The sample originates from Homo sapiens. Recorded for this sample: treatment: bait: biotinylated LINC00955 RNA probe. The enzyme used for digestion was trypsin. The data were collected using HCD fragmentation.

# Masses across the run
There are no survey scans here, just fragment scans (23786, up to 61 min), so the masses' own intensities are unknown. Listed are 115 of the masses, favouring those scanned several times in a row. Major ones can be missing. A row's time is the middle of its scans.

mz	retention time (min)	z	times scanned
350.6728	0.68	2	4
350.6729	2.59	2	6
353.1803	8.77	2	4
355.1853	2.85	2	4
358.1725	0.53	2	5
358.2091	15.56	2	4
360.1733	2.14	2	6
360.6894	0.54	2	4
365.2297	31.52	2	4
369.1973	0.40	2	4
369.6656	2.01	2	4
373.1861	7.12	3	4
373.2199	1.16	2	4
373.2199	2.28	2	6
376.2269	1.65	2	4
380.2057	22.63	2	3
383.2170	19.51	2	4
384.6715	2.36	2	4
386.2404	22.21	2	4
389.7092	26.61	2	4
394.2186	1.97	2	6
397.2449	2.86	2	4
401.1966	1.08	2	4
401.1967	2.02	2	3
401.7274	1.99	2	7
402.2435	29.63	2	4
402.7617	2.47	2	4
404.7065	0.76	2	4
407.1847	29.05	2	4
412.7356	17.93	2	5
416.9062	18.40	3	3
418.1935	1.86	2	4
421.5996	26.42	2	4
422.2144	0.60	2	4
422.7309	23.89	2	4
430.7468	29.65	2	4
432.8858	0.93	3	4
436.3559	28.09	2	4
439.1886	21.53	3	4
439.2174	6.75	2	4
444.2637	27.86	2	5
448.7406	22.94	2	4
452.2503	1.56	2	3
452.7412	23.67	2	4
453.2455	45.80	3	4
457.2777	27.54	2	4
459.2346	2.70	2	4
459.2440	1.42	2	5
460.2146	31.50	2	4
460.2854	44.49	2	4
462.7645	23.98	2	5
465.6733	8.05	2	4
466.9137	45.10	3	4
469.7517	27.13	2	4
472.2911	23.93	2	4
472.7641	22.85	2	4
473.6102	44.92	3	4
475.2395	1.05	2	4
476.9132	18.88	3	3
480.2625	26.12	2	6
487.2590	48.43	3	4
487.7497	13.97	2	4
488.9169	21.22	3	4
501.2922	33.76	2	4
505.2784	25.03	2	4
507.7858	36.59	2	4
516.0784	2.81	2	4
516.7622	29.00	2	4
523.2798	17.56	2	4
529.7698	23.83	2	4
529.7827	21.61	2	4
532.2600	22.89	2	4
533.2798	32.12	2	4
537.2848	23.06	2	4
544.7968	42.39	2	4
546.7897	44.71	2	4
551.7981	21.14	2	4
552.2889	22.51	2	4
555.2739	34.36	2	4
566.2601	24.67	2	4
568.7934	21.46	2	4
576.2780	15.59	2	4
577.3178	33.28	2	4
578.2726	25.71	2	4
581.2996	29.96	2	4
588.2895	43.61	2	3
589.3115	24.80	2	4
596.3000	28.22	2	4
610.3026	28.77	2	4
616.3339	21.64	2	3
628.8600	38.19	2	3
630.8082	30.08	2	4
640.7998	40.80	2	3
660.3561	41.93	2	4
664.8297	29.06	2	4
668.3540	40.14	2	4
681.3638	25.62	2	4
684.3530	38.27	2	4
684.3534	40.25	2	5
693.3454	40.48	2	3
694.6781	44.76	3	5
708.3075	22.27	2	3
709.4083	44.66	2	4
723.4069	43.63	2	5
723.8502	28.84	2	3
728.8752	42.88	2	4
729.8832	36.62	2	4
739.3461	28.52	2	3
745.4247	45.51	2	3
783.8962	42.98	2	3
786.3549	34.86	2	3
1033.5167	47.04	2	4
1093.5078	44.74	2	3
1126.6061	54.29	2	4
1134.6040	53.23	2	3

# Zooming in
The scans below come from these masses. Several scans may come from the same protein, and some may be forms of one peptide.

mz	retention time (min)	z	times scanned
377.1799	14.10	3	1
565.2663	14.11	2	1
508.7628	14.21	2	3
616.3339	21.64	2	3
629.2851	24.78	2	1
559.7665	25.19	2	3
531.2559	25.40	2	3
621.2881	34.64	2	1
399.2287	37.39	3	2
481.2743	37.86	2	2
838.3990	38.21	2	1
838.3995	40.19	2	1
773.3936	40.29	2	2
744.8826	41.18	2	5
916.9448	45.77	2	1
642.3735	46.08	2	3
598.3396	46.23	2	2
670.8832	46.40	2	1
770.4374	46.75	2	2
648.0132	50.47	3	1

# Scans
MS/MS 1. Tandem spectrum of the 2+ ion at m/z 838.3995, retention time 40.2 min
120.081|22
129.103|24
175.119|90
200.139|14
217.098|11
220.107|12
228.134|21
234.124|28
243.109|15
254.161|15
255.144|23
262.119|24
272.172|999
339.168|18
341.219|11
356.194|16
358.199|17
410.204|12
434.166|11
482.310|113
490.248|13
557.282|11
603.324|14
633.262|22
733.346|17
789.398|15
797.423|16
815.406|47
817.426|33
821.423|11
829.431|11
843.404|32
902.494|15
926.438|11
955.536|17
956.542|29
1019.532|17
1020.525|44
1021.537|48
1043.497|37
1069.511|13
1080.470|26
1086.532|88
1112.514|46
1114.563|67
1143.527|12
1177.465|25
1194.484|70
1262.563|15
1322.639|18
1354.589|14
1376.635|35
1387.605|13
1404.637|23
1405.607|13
Plausible peptides:
* NFGDQPDIRC(+47.98)PIPR (fairly high, 90%)
Assigned peaks:
120.081,Imm-F
175.119,y1
234.124,a2
254.161,y2-H2O
255.144,y2-NH3
262.119,b2
272.172,y2
434.166,b4
482.310,y4
633.262,internal PDIRC(+47.98)
789.398,y6
902.494,y7
1043.497,b9
1114.563,y9
1177.465,b10-NH3
1194.484,b10
1376.635,a12
1387.605,b12-NH3
1404.637,b12

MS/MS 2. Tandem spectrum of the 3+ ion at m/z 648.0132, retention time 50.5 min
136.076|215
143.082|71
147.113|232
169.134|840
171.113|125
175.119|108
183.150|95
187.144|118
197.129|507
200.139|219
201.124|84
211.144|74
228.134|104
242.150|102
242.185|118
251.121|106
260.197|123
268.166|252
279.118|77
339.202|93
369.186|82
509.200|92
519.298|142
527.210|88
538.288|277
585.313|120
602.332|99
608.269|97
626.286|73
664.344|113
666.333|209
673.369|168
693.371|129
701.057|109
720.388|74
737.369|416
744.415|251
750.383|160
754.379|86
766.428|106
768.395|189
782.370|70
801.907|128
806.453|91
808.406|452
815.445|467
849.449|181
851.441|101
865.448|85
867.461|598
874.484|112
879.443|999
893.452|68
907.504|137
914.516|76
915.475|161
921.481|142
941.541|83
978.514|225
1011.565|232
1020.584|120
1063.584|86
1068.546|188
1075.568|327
Plausible peptides:
* LKYFDTVPVAAAM(+15.99)C(+57.02)VLK (high, 99%)
Assigned peaks:
136.076,Imm-Y
143.082,internal AA
147.113,y1
169.134,internal VP-CO
171.113,internal VA
197.129,internal VP
201.124,internal TV
242.150,internal VAA
242.185,b2
260.197,y2
268.166,internal PVA
339.202,internal PVAA
369.186,y6++
519.298,y4
527.210,internal YFDT
538.288,y10++
602.332,y5-CH4SO
666.333,y5
673.369,y6-CH4SO
737.369,y6
750.383,b6-H2O
768.395,b6
808.406,y7
815.445,y8-CH4SO
849.449,b7-H2O
867.461,b7
879.443,y8
914.516,y9-CH4SO
978.514,y9
1011.565,y10-CH4SO
1063.584,b9
1075.568,y10

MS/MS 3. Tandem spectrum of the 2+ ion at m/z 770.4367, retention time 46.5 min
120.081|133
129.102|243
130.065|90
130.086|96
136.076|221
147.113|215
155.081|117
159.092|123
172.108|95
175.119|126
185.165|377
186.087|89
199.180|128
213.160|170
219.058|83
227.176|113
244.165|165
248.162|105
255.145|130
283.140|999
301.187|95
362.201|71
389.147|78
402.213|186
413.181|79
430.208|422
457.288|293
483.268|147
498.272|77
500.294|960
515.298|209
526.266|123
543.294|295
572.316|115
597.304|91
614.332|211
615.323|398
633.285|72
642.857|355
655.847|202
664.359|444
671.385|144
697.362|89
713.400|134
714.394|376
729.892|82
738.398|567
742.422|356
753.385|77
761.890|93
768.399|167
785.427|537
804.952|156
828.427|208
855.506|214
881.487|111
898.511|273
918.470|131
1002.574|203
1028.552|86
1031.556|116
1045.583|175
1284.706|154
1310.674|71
Plausible peptides:
* IVPGQFLAVDPK(+43.01)GR (fairly high, 85%)
Assigned peaks:
120.081,Imm-F
175.119,y1
185.165,a2
213.160,b2
283.140,internal PGQ
430.208,internal PGQF
483.268,y4-NH3
500.294,y4
543.294,internal PGQFL
614.332,internal PGQFLA
615.323,y5
655.847,y12-NH3++
664.359,y12++
697.362,y6-NH3
714.394,y6
768.399,y7-NH3
785.427,y7
881.487,y8-NH3
898.511,y8
1028.552,y9-NH3
1045.583,y9

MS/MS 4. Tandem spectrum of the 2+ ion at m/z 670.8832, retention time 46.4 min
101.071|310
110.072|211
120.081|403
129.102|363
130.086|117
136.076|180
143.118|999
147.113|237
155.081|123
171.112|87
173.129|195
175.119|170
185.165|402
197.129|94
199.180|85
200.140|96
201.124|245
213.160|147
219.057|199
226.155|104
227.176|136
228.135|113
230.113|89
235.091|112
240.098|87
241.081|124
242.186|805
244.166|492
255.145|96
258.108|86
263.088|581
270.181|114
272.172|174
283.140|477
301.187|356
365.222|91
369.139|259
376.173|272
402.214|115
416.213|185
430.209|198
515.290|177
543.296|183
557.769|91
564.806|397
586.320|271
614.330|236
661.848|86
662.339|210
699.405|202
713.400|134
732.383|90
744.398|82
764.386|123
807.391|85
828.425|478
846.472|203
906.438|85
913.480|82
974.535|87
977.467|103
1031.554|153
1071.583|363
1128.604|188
Relative to scan 3, the neutral mass is about 199.11 Da lighter. Recurring here: scan 3's b2. Shifted by that mass, divided by the ion's charge: scan 3's y5 to 416.213 (y3 here), y7 to 586.320 (y5 here), y8 to 699.405 (y6 here), y9 to 846.472 (y7 here), y12++ to 564.806 (y10++ here).
Plausible peptides:
* IVPGQFLAVD(+57.02)PK (medium, 75%)
Assigned peaks:
101.071,Imm-Q
120.081,Imm-F
129.102,y1-H2O
130.086,y1-NH3
147.113,y1
185.165,a2
213.160,b2
226.155,y2-H2O
244.166,y2
283.140,internal PGQ
416.213,y3
430.209,internal PGQF
543.296,internal PGQFL
564.806,y10++
586.320,y5
614.330,internal PGQFLA
699.405,y6
846.472,y7
974.535,y8
1031.554,y9
1128.604,y10

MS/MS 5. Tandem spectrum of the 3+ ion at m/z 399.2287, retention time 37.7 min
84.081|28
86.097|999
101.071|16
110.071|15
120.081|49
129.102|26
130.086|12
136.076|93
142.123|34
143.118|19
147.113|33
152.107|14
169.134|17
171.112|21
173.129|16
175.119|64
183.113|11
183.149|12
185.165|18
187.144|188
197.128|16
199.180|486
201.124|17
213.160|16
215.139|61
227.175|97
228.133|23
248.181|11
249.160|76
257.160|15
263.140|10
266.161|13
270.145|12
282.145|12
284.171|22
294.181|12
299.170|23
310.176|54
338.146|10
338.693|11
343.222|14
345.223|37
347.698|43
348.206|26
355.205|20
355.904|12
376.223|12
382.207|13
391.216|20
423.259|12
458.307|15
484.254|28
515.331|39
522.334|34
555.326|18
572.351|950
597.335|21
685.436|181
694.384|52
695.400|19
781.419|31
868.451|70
Plausible peptides:
* LTISSPLEAHK (high, 99%)
Assigned peaks:
84.081,Imm-K-NH3
86.097,Imm-L/I
110.071,Imm-H
129.102,y1-H2O
130.086,y1-NH3
147.113,y1
187.144,a2
197.128,b2-H2O
215.139,b2
266.161,y2-H2O
284.171,y2
299.170,y5++
338.146,internal EAH
338.693,y6-H2O++
347.698,y6++
355.205,y3
382.207,y7-H2O++
391.216,y7++
484.254,y4
597.335,y5
694.384,y6
781.419,y7
868.451,y8

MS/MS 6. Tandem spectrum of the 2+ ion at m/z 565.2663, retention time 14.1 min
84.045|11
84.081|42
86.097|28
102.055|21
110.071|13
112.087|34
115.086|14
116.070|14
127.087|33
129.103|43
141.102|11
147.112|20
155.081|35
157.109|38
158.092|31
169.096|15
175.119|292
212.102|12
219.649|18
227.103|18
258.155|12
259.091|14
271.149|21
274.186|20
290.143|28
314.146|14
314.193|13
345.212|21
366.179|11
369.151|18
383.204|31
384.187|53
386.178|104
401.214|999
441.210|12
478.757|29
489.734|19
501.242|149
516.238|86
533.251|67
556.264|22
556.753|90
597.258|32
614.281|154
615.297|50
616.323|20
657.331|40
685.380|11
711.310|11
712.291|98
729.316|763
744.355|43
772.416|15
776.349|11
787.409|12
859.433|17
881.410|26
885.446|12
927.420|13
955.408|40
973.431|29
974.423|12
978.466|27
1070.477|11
Plausible peptides:
* RNDLDDPER (high, 99%)
Assigned peaks:
84.045,Imm-E-H2O
86.097,Imm-L/I
102.055,Imm-E
112.087,Imm-R-NH3
157.109,y1-H2O
158.092,y1-NH3
175.119,y1
227.103,internal PE
271.149,b2
369.151,b3-NH3
383.204,y3-H2O
384.187,y3-NH3
386.178,b3
401.214,y3
516.238,y4
556.264,precursor-H2O++
556.753,precursor-NH3++
597.258,b5-NH3
614.281,b5
711.310,b6-H2O
712.291,b6-NH3
729.316,b6
744.355,y6
927.420,a8
955.408,b8
973.431,y8

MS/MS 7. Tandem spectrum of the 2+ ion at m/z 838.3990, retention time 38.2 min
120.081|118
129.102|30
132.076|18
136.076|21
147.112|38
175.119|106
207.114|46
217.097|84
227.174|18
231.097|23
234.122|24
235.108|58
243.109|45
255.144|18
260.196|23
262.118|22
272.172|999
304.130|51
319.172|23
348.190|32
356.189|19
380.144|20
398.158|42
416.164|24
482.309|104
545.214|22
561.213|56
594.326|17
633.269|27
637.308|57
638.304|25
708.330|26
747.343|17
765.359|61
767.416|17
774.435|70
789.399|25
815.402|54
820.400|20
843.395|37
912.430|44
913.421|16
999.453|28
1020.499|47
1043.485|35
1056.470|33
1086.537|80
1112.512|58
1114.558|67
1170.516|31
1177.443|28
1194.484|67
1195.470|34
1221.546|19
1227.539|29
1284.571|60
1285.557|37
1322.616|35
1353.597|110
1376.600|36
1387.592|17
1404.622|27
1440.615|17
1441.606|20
Same precursor as scan 1, but 2 min earlier. Recurring here: that scan's b9, b10, b12, y1, y2, y4, y6 and y9.
Plausible peptides:
* NFGDQPDIRC(+47.98)PIPR (fairly high, 90%)
Assigned peaks:
120.081,Imm-F
175.119,y1
234.122,a2
255.144,y2-NH3
262.118,b2
272.172,y2
482.309,y4
633.269,internal PDIRC(+47.98)
789.399,y6
1043.485,b9
1114.558,y9
1177.443,b10-NH3
1194.484,b10
1387.592,b12-NH3
1404.622,b12

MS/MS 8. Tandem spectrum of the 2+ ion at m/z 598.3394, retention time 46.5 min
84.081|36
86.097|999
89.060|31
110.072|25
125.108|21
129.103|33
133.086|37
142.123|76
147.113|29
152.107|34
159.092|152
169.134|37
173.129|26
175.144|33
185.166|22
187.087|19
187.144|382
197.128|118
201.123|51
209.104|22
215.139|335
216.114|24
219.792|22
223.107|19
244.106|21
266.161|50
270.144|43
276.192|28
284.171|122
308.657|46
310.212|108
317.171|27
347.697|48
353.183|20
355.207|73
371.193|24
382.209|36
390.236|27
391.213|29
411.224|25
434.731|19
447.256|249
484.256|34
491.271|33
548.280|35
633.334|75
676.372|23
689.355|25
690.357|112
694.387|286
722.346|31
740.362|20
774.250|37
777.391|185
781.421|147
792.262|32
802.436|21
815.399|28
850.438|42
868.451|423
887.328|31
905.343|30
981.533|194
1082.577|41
The same neutral mass as scan 5, in a different charge state, but 9 min later. Shared peaks include scan 5's y2, y3, y4, y6, y6++, y7, y7++ and y8.
Plausible peptides:
* LTISSPLEAHK (high, 99%)
Assigned peaks:
84.081,Imm-K-NH3
86.097,Imm-L/I
110.072,Imm-H
129.103,y1-H2O
147.113,y1
173.129,internal IS-CO
187.144,a2
197.128,b2-H2O
201.123,internal IS
209.104,internal AH
215.139,b2
266.161,y2-H2O
284.171,y2
310.212,b3-H2O
347.697,y6++
355.207,y3
382.209,y7-H2O++
391.213,y7++
411.224,internal PLEA
434.731,y8++
484.256,y4
491.271,y9++
548.280,internal PLEAH
676.372,y6-H2O
694.387,y6
781.421,y7
850.438,y8-H2O
868.451,y8
981.533,y9
1082.577,y10

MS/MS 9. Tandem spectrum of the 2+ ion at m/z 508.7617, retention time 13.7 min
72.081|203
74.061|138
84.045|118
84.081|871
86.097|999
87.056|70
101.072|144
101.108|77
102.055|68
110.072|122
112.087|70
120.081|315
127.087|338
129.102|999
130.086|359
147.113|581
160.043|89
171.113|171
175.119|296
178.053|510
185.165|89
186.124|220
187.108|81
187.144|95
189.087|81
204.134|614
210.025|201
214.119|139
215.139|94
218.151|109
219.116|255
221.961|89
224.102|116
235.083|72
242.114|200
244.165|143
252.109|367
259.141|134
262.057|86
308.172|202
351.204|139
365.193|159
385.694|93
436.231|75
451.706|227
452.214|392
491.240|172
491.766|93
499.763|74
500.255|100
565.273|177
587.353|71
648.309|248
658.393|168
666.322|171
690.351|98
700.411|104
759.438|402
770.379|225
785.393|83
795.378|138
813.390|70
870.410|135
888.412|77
Plausible peptides:
* IH(+57.02)QETFGK (medium, 70%)
Assigned peaks:
74.061,Imm-T
84.045,Imm-E-H2O
84.081,Imm-K-NH3
86.097,Imm-L/I
101.072,Imm-Q
101.108,Imm-K
102.055,Imm-E
110.072,Imm-H
120.081,Imm-F
129.102,y1-H2O
130.086,y1-NH3
147.113,y1
186.124,y2-H2O
187.108,y2-NH3
204.134,y2
308.172,b2
351.204,y3
436.231,b3
565.273,b4
648.309,b5-H2O
666.322,b5
785.393,a6
795.378,b6-H2O
813.390,b6
870.410,b7

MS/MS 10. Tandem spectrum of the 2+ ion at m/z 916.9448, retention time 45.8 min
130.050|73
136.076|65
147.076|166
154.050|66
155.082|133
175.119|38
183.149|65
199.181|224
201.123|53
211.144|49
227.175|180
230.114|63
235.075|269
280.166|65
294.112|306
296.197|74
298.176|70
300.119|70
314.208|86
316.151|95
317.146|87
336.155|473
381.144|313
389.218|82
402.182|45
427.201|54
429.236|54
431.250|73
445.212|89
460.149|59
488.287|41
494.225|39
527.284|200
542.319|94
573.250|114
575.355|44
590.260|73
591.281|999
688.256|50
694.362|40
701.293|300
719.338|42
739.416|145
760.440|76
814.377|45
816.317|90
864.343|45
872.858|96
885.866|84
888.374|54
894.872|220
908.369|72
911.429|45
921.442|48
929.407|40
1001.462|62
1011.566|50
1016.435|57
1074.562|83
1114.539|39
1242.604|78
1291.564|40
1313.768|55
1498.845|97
Plausible peptides:
* IISLDPSDC(+57.02)LQPLSM(+15.99)Q (high, 99%)
Assigned peaks:
130.050,y1-NH3
147.076,y1
199.181,a2
227.175,b2
230.114,y2-CH4SO
280.166,internal PLS-H2O
294.112,y2
296.197,b3-H2O
298.176,internal PLS
300.119,internal DPS
314.208,b3
316.151,internal SLD
317.146,y3-CH4SO
381.144,y3
402.182,internal C(+57.02)LQ
429.236,internal ISLD
445.212,internal PLSM(+15.99)
460.149,internal PSDC(+57.02)
494.225,y4
527.284,y5-CH4SO
542.319,b5
591.281,y5
701.293,internal PSDC(+57.02)LQ
719.338,y6
1001.462,b9
1114.539,b10
1242.604,b11
1291.564,y11

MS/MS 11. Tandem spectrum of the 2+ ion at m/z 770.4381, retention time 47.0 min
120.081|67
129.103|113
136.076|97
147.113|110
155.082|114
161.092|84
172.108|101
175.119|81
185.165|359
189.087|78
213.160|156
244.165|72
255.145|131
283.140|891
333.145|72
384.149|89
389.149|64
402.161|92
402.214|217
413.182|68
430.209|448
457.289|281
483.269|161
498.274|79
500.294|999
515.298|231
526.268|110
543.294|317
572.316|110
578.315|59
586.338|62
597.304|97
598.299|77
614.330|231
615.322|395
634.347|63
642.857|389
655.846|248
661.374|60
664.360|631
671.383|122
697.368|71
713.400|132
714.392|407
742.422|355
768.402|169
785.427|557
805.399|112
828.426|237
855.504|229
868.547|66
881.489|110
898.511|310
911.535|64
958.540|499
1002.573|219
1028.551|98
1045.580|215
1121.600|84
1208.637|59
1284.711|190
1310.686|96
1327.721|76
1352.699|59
The same precursor as scan 3. The peaks in common include that scan's y1, y4, y5, y6, y7, y8, y9 and y12++.
Plausible peptides:
* IVPGQFLAVDPK(+43.01)GR (fairly high, 85%)
Assigned peaks:
120.081,Imm-F
155.082,internal PG
175.119,y1
185.165,a2
213.160,b2
283.140,internal PGQ
430.209,internal PGQF
483.269,y4-NH3
500.294,y4
543.294,internal PGQFL
578.315,y10-H2O++
598.299,y5-NH3
614.330,internal PGQFLA
615.322,y5
655.846,y12-NH3++
664.360,y12++
697.368,y6-NH3
714.392,y6
768.402,y7-NH3
785.427,y7
881.489,y8-NH3
898.511,y8
1028.551,y9-NH3
1045.580,y9
1310.686,y12-NH3
1327.721,y12

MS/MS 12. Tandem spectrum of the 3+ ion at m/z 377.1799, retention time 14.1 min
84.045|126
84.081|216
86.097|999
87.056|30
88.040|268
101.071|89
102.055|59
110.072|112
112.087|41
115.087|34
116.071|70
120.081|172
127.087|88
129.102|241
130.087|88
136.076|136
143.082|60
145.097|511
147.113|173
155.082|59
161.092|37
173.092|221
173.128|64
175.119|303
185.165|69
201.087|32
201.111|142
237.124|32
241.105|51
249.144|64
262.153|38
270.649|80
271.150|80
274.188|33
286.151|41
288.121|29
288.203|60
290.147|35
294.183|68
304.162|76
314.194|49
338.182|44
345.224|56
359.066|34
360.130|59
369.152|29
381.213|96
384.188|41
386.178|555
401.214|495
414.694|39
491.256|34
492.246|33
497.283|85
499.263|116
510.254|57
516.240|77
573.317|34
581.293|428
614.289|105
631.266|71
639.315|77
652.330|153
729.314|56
The same neutral mass as scan 6, in a different charge state and at about the same time. Shared peaks include scan 6's b2, b3, b5, b6, y1, y3 and y4.
Plausible peptides:
* RNDLDDPER (high, 99%)
Assigned peaks:
84.045,Imm-E-H2O
86.097,Imm-L/I
87.056,Imm-N
88.040,Imm-D
102.055,Imm-E
112.087,Imm-R-NH3
175.119,y1
201.111,y3++
271.150,b2
286.151,y2-H2O
304.162,y2
369.152,b3-NH3
384.188,y3-NH3
386.178,b3
401.214,y3
499.263,b4
516.240,y4
614.289,b5
631.266,y5
729.314,b6
Looks chimeric with: TAAESFK (2+, m/z 377.19): y1 147.113, b2 173.092, y2 294.183, y3 381.213, y4 510.254, y5 581.293, y6 652.330

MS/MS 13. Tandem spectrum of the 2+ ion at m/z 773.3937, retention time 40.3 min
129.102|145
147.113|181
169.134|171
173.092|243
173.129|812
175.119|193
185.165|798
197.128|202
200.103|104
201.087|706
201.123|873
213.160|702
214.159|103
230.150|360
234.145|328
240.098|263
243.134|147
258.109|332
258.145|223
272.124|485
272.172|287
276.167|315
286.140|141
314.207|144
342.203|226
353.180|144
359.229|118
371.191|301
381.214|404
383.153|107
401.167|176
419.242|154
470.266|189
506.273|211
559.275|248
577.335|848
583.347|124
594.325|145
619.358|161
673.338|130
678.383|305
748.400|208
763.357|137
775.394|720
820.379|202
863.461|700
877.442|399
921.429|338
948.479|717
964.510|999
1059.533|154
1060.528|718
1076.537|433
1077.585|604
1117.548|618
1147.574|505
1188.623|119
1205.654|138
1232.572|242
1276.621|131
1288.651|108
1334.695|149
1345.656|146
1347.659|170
Plausible peptides:
* TVLDPVTGDLSD(+57.02)TR (very low, 35%)
* TVLDPVTGD(+57.02)LSDTR (very low, 35%)
Assigned peaks for the leading candidate:
173.129,a2
175.119,y1
201.123,b2
258.145,internal VTG
276.167,y2
286.140,internal GDL
314.207,b3
559.275,y10++
673.338,y12++
763.357,y6
820.379,y7
921.429,y8
1117.548,y10
1232.572,y11
1345.656,y12

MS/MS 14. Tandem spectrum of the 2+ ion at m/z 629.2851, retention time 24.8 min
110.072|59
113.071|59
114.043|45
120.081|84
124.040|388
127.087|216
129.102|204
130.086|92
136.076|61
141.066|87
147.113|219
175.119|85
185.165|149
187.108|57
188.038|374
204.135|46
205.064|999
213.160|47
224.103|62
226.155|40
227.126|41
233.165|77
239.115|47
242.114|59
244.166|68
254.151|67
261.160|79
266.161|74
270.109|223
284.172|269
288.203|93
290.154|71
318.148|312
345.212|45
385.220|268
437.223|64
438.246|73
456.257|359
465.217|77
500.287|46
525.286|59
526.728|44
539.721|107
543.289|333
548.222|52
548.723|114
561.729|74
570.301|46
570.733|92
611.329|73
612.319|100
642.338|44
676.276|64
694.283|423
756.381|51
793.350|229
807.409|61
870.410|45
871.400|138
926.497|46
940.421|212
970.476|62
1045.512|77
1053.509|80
Plausible peptides:
* GM(+15.99)IFVC(+47.98)SATHK (fairly high, 90%)
Assigned peaks:
110.072,Imm-H
120.081,Imm-F
129.102,y1-H2O
130.086,y1-NH3
141.066,b2-CH4SO
147.113,y1
205.064,b2
233.165,internal IF-CO
239.115,internal TH
254.151,b3-CH4SO
261.160,internal IF
266.161,y2-H2O
284.172,y2
290.154,a3
318.148,b3
385.220,y3
437.223,a4
438.246,y4-H2O
456.257,y4
465.217,b4
500.287,b5-CH4SO
543.289,y5
676.276,y6-H2O
694.283,y6
793.350,y7
940.421,y8
1053.509,y9

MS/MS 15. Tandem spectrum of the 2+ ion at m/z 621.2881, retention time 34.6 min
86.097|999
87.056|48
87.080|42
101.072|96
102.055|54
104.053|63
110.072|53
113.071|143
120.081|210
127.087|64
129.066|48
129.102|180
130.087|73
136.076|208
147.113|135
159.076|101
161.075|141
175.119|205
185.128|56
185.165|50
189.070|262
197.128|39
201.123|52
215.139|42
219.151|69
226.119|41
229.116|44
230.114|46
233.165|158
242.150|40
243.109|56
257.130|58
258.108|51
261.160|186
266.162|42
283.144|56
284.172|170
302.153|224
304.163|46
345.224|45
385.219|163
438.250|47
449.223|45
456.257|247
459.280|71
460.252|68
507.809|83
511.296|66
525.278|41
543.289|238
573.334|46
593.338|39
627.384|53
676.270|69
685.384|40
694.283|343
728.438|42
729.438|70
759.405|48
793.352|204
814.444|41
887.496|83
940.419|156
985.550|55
Relative to scan 14, this peptide measures about 15.99 Da lighter. The peaks in common include that scan's y1, y2, y3, y4, y5, y6, y7 and y8. Shifted by that mass: that scan's b2 to 189.070, b3 to 302.153, b4 to 449.223.
Plausible peptides:
* GMIFVC(+47.98)SATHK (fairly high, 90%)
Assigned peaks:
86.097,Imm-L/I
104.053,Imm-M
110.072,Imm-H
120.081,Imm-F
129.102,y1-H2O
130.087,y1-NH3
147.113,y1
159.076,internal SA
161.075,a2
189.070,b2
233.165,internal IF-CO
261.160,internal IF
266.162,y2-H2O
284.172,y2
302.153,b3
385.219,y3
438.250,y4-H2O
449.223,b4
456.257,y4
525.278,y5-H2O
543.289,y5
676.270,y6-H2O
694.283,y6
793.352,y7
940.419,y8

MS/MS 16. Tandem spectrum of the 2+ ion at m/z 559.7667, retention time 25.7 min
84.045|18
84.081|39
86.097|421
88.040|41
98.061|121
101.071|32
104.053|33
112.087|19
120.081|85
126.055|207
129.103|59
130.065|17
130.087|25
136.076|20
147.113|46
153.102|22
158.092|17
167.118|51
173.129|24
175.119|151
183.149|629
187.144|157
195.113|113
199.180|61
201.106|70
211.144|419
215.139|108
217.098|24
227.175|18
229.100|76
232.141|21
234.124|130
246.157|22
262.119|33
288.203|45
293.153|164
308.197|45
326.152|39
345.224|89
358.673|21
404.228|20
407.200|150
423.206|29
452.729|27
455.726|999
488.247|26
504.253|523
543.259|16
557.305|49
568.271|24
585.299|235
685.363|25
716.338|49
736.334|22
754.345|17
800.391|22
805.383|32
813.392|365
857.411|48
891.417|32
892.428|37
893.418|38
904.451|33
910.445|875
Plausible peptides:
* NFGDQPD(+57.02)IR (low, 40%)
Assigned peaks:
84.045,Imm-Q-NH3
86.097,Imm-L/I
88.040,Imm-D
101.071,Imm-Q
112.087,Imm-R-NH3
120.081,Imm-F
158.092,y1-NH3
175.119,y1
234.124,a2
262.119,b2
288.203,y2
557.305,y4
685.363,y5
800.391,y6
857.411,y7

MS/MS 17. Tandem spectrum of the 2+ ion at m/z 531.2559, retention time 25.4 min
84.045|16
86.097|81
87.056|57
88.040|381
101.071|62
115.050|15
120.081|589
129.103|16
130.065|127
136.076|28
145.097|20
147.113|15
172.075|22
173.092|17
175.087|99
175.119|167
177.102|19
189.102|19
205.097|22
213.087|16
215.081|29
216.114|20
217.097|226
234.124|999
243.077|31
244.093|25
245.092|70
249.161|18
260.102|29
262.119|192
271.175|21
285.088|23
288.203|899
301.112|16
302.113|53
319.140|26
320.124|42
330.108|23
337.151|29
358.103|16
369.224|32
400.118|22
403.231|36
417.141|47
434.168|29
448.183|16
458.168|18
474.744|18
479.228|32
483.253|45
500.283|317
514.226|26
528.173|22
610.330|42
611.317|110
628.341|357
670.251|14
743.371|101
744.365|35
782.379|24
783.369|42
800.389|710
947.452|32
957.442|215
Against scan 7, the neutral mass is about 614.29 Da lighter. Recurring here: scan 7's b2 and y1. Shifted by that mass: that scan's y9 to 500.283 (y4 here).
Plausible peptides:
* NFGDQPDIR (high, 99%)
Assigned peaks:
84.045,Imm-Q-NH3
86.097,Imm-L/I
87.056,a1
88.040,Imm-D
101.071,Imm-Q
120.081,Imm-F
175.119,y1
177.102,internal FG-CO
205.097,internal FG
213.087,internal PD
234.124,a2
244.093,internal DQ
245.092,b2-NH3
262.119,b2
271.175,y2-NH3
288.203,y2
301.112,internal GDQ
302.113,b3-NH3
319.140,b3
320.124,internal FGD
403.231,y3
417.141,b4-NH3
434.168,b4
448.183,internal FGDQ
483.253,y4-NH3
500.283,y4
610.330,y5-H2O
611.317,y5-NH3
628.341,y5
743.371,y6
782.379,y7-H2O
783.369,y7-NH3
800.389,y7
947.452,y8

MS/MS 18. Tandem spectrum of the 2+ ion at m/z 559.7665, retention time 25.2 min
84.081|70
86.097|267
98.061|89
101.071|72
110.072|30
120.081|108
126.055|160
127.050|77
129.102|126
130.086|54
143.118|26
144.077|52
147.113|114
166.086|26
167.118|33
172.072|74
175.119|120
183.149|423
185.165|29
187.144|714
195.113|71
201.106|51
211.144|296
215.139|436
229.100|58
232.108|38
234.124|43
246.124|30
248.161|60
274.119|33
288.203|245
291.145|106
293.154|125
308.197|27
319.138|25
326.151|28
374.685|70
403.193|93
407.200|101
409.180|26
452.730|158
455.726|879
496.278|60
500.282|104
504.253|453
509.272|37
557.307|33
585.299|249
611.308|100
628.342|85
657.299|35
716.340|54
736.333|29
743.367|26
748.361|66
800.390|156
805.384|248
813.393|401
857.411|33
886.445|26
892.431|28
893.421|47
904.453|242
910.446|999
Plausible peptides:
* (+57.02)-NFGDQPDIR (very low, 35%)
Assigned peaks:
86.097,Imm-L/I
101.071,Imm-Q
120.081,Imm-F
144.077,a1
172.072,b1
175.119,y1
288.203,y2
291.145,a2
319.138,b2
500.282,y4
628.342,y5
743.367,y6
800.390,y7

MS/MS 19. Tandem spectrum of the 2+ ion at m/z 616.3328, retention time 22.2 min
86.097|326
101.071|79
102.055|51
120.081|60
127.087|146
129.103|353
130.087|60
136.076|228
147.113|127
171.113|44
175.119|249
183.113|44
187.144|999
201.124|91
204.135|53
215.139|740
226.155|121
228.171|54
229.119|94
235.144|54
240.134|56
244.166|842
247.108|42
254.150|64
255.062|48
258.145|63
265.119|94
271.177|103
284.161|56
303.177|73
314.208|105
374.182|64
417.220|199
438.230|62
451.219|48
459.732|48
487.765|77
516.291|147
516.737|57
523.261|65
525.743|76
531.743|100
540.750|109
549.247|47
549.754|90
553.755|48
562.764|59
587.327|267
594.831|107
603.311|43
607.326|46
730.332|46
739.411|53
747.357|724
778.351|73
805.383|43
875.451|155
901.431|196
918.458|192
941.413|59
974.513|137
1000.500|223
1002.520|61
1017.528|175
Plausible peptides:
* TIVK(+43.01)C(+57.02)AVNQR (fairly high, 90%)
Assigned peaks:
86.097,Imm-L/I
101.071,Imm-Q
171.113,internal AV
175.119,y1
187.144,a2
215.139,b2
271.177,internal VK(+43.01)
303.177,y2
314.208,b3
374.182,y6++
417.220,y3
451.219,y7-NH3++
459.732,y7++
516.291,y4
587.327,y5
607.326,precursor-H2O++
730.332,y6-NH3
747.357,y6
901.431,y7-NH3
918.458,y7
1000.500,y8-NH3
1017.528,y8

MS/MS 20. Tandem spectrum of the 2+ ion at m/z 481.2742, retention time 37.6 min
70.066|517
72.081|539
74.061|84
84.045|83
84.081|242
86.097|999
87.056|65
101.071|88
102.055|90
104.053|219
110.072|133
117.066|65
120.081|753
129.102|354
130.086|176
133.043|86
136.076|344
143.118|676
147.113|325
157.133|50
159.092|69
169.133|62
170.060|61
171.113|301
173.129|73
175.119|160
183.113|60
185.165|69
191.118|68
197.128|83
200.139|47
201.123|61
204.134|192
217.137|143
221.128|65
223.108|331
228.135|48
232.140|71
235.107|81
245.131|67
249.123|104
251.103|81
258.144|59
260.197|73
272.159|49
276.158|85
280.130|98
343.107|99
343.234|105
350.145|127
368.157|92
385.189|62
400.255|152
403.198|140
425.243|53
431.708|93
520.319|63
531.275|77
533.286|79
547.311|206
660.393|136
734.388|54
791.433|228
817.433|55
Plausible peptides:
* AVMISAIEK (high, 99%)
Assigned peaks:
72.081,Imm-V
84.045,Imm-E-H2O
84.081,Imm-K-NH3
86.097,Imm-L/I
102.055,Imm-E
104.053,Imm-M
129.102,y1-H2O
130.086,y1-NH3
143.118,a2
147.113,y1
171.113,b2
258.144,y2-H2O
272.159,internal ISA
276.158,y2
403.198,internal MISA
547.311,y5
660.393,y6
791.433,y7

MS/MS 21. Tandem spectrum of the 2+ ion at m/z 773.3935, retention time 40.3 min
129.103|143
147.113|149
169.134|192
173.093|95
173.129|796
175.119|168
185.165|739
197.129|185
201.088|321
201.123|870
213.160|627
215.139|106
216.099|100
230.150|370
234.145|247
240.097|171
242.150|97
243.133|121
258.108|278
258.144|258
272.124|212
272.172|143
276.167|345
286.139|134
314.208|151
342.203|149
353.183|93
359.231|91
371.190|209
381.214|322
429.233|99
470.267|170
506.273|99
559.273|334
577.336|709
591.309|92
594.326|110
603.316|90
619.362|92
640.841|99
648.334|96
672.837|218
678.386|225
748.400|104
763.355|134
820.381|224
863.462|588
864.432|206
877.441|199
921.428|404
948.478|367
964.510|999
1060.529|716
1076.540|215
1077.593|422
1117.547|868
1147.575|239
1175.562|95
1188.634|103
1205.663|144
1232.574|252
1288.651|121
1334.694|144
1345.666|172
Plausible peptides:
* TVLDPVTGD(+57.02)LSDTR (low, 40%)
* TVLDPVTGDLSD(+57.02)TR (very low, 30%)
Assigned peaks for the leading candidate:
173.129,a2
175.119,y1
201.123,b2
258.144,internal VTG
276.167,y2
314.208,b3
429.233,b4
559.273,y10++
591.309,y5
763.355,y6
820.381,y7
921.428,y8
1117.547,y10
1232.574,y11
1345.666,y12

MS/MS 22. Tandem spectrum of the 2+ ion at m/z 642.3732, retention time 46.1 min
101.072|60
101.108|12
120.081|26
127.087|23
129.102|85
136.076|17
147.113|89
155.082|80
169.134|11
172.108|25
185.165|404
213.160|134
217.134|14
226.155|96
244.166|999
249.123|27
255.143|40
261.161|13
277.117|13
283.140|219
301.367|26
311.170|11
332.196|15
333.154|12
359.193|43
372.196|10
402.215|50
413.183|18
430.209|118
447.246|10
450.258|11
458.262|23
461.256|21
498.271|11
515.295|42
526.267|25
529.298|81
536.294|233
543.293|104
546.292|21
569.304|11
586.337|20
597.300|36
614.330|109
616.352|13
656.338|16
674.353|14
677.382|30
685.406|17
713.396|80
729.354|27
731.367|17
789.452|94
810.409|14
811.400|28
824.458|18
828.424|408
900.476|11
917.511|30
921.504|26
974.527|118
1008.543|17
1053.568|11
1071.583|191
Relative to scan 3, this peptide measures about 256.13 Da lighter. Shared peaks include scan 3's b2. Moved by the same mass: scan 3's y4 to 244.166 (y2 here), y5 to 359.193 (y3 here), y6 to 458.262 (y4 here), y7 to 529.298 (y5 here), y9 to 789.452 (y7 here).
Plausible peptides:
* IVPGQFLAVDPK (high, 99%)
Assigned peaks:
101.072,Imm-Q
101.108,Imm-K
120.081,Imm-F
127.087,internal PG-CO
129.102,y1-H2O
147.113,y1
155.082,internal PG
185.165,a2
213.160,b2
226.155,y2-H2O
244.166,y2
261.161,internal FL
283.140,internal PGQ
332.196,internal FLA
333.154,internal GQF
359.193,y3
430.209,internal PGQF
450.258,y8-H2O++
458.262,y4
529.298,y5
536.294,y10++
543.293,internal PGQFL
614.330,internal PGQFLA
789.452,y7
900.476,y8-NH3
917.511,y8
974.527,y9
1053.568,y10-H2O
1071.583,y10

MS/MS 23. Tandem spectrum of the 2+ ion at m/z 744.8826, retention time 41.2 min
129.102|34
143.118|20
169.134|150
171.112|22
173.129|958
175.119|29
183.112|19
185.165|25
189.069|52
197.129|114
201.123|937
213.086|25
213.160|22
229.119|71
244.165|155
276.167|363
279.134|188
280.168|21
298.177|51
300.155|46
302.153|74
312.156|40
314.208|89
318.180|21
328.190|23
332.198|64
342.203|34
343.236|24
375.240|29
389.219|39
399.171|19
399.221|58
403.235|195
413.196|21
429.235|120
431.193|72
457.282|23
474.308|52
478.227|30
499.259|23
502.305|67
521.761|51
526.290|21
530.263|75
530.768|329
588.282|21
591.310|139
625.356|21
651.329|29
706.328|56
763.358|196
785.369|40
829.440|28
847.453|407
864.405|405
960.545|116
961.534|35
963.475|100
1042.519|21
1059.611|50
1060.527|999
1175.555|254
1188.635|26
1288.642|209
Plausible peptides:
* TVLDPVTGDLSDTR (high, 99%)
Assigned peaks:
169.134,internal PV-CO
173.129,a2
175.119,y1
183.112,b2-H2O
185.165,internal VL-CO
197.129,internal PV
201.123,b2
213.086,internal DP
213.160,internal VL
229.119,internal LD
276.167,y2
280.168,internal PVT-H2O
298.177,internal PVT
312.156,internal DPV
314.208,b3
328.190,internal VLD
429.235,b4
478.227,y4
521.761,y10-H2O++
526.290,b5
530.768,y10++
588.282,y11++
591.310,y5
625.356,b6
763.358,y7
864.405,y8
963.475,y9
1042.519,y10-H2O
1060.527,y10
1175.555,y11
1288.642,y12

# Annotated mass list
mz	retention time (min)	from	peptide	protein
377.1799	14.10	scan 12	RNDLDDPER	SF3B3
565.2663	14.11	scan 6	RNDLDDPER	SF3B3
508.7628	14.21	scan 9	IH(+57.02)QETFGK (uncertain)	SF3B3, if the peptide is right
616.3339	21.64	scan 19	TIVK(+43.01)C(+57.02)AVNQR	SF3B3
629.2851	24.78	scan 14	GM(+15.99)IFVC(+47.98)SATHK	SF3B3
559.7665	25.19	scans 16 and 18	NFGDQPD(+57.02)IR (only a guess)	SF3B3, if the peptide is right
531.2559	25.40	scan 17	NFGDQPDIR	SF3B3
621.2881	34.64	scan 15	GMIFVC(+47.98)SATHK	SF3B3
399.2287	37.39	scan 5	LTISSPLEAHK	SF3B3
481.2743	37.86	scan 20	AVMISAIEK	SF3B3
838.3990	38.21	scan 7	NFGDQPDIRC(+47.98)PIPR	SF3B3
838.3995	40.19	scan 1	NFGDQPDIRC(+47.98)PIPR	SF3B3
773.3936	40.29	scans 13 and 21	TVLDPVTGD(+57.02)LSDTR (only a guess)	SF3B3, if the peptide is right
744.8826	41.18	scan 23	TVLDPVTGDLSDTR	SF3B3
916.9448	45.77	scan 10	IISLDPSDC(+57.02)LQPLSM(+15.99)Q	SF3B3
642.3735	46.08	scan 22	IVPGQFLAVDPK	SF3B3
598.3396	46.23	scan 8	LTISSPLEAHK	SF3B3
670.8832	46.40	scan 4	IVPGQFLAVD(+57.02)PK (uncertain)	SF3B3, if the peptide is right
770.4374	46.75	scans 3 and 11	IVPGQFLAVDPK(+43.01)GR	SF3B3
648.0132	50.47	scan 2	LKYFDTVPVAAAM(+15.99)C(+57.02)VLK	SF3B3

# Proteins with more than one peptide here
- Scans 1, 2, 3, 5, 6, 7, 8, 10, 11, 12, 14, 15, 17, 19, 20, 22 and 23: 12 peptides of Splicing factor 3B subunit 3 (SF3B3, Q15393). These scans cover residues 115-137, 152-162, 260-273, 275-294, 327-343, 543-552, 616-631 and 677-690 of its 1217 residues. Scans 4, 9, 13, 16, 18 and 21 may belong here too.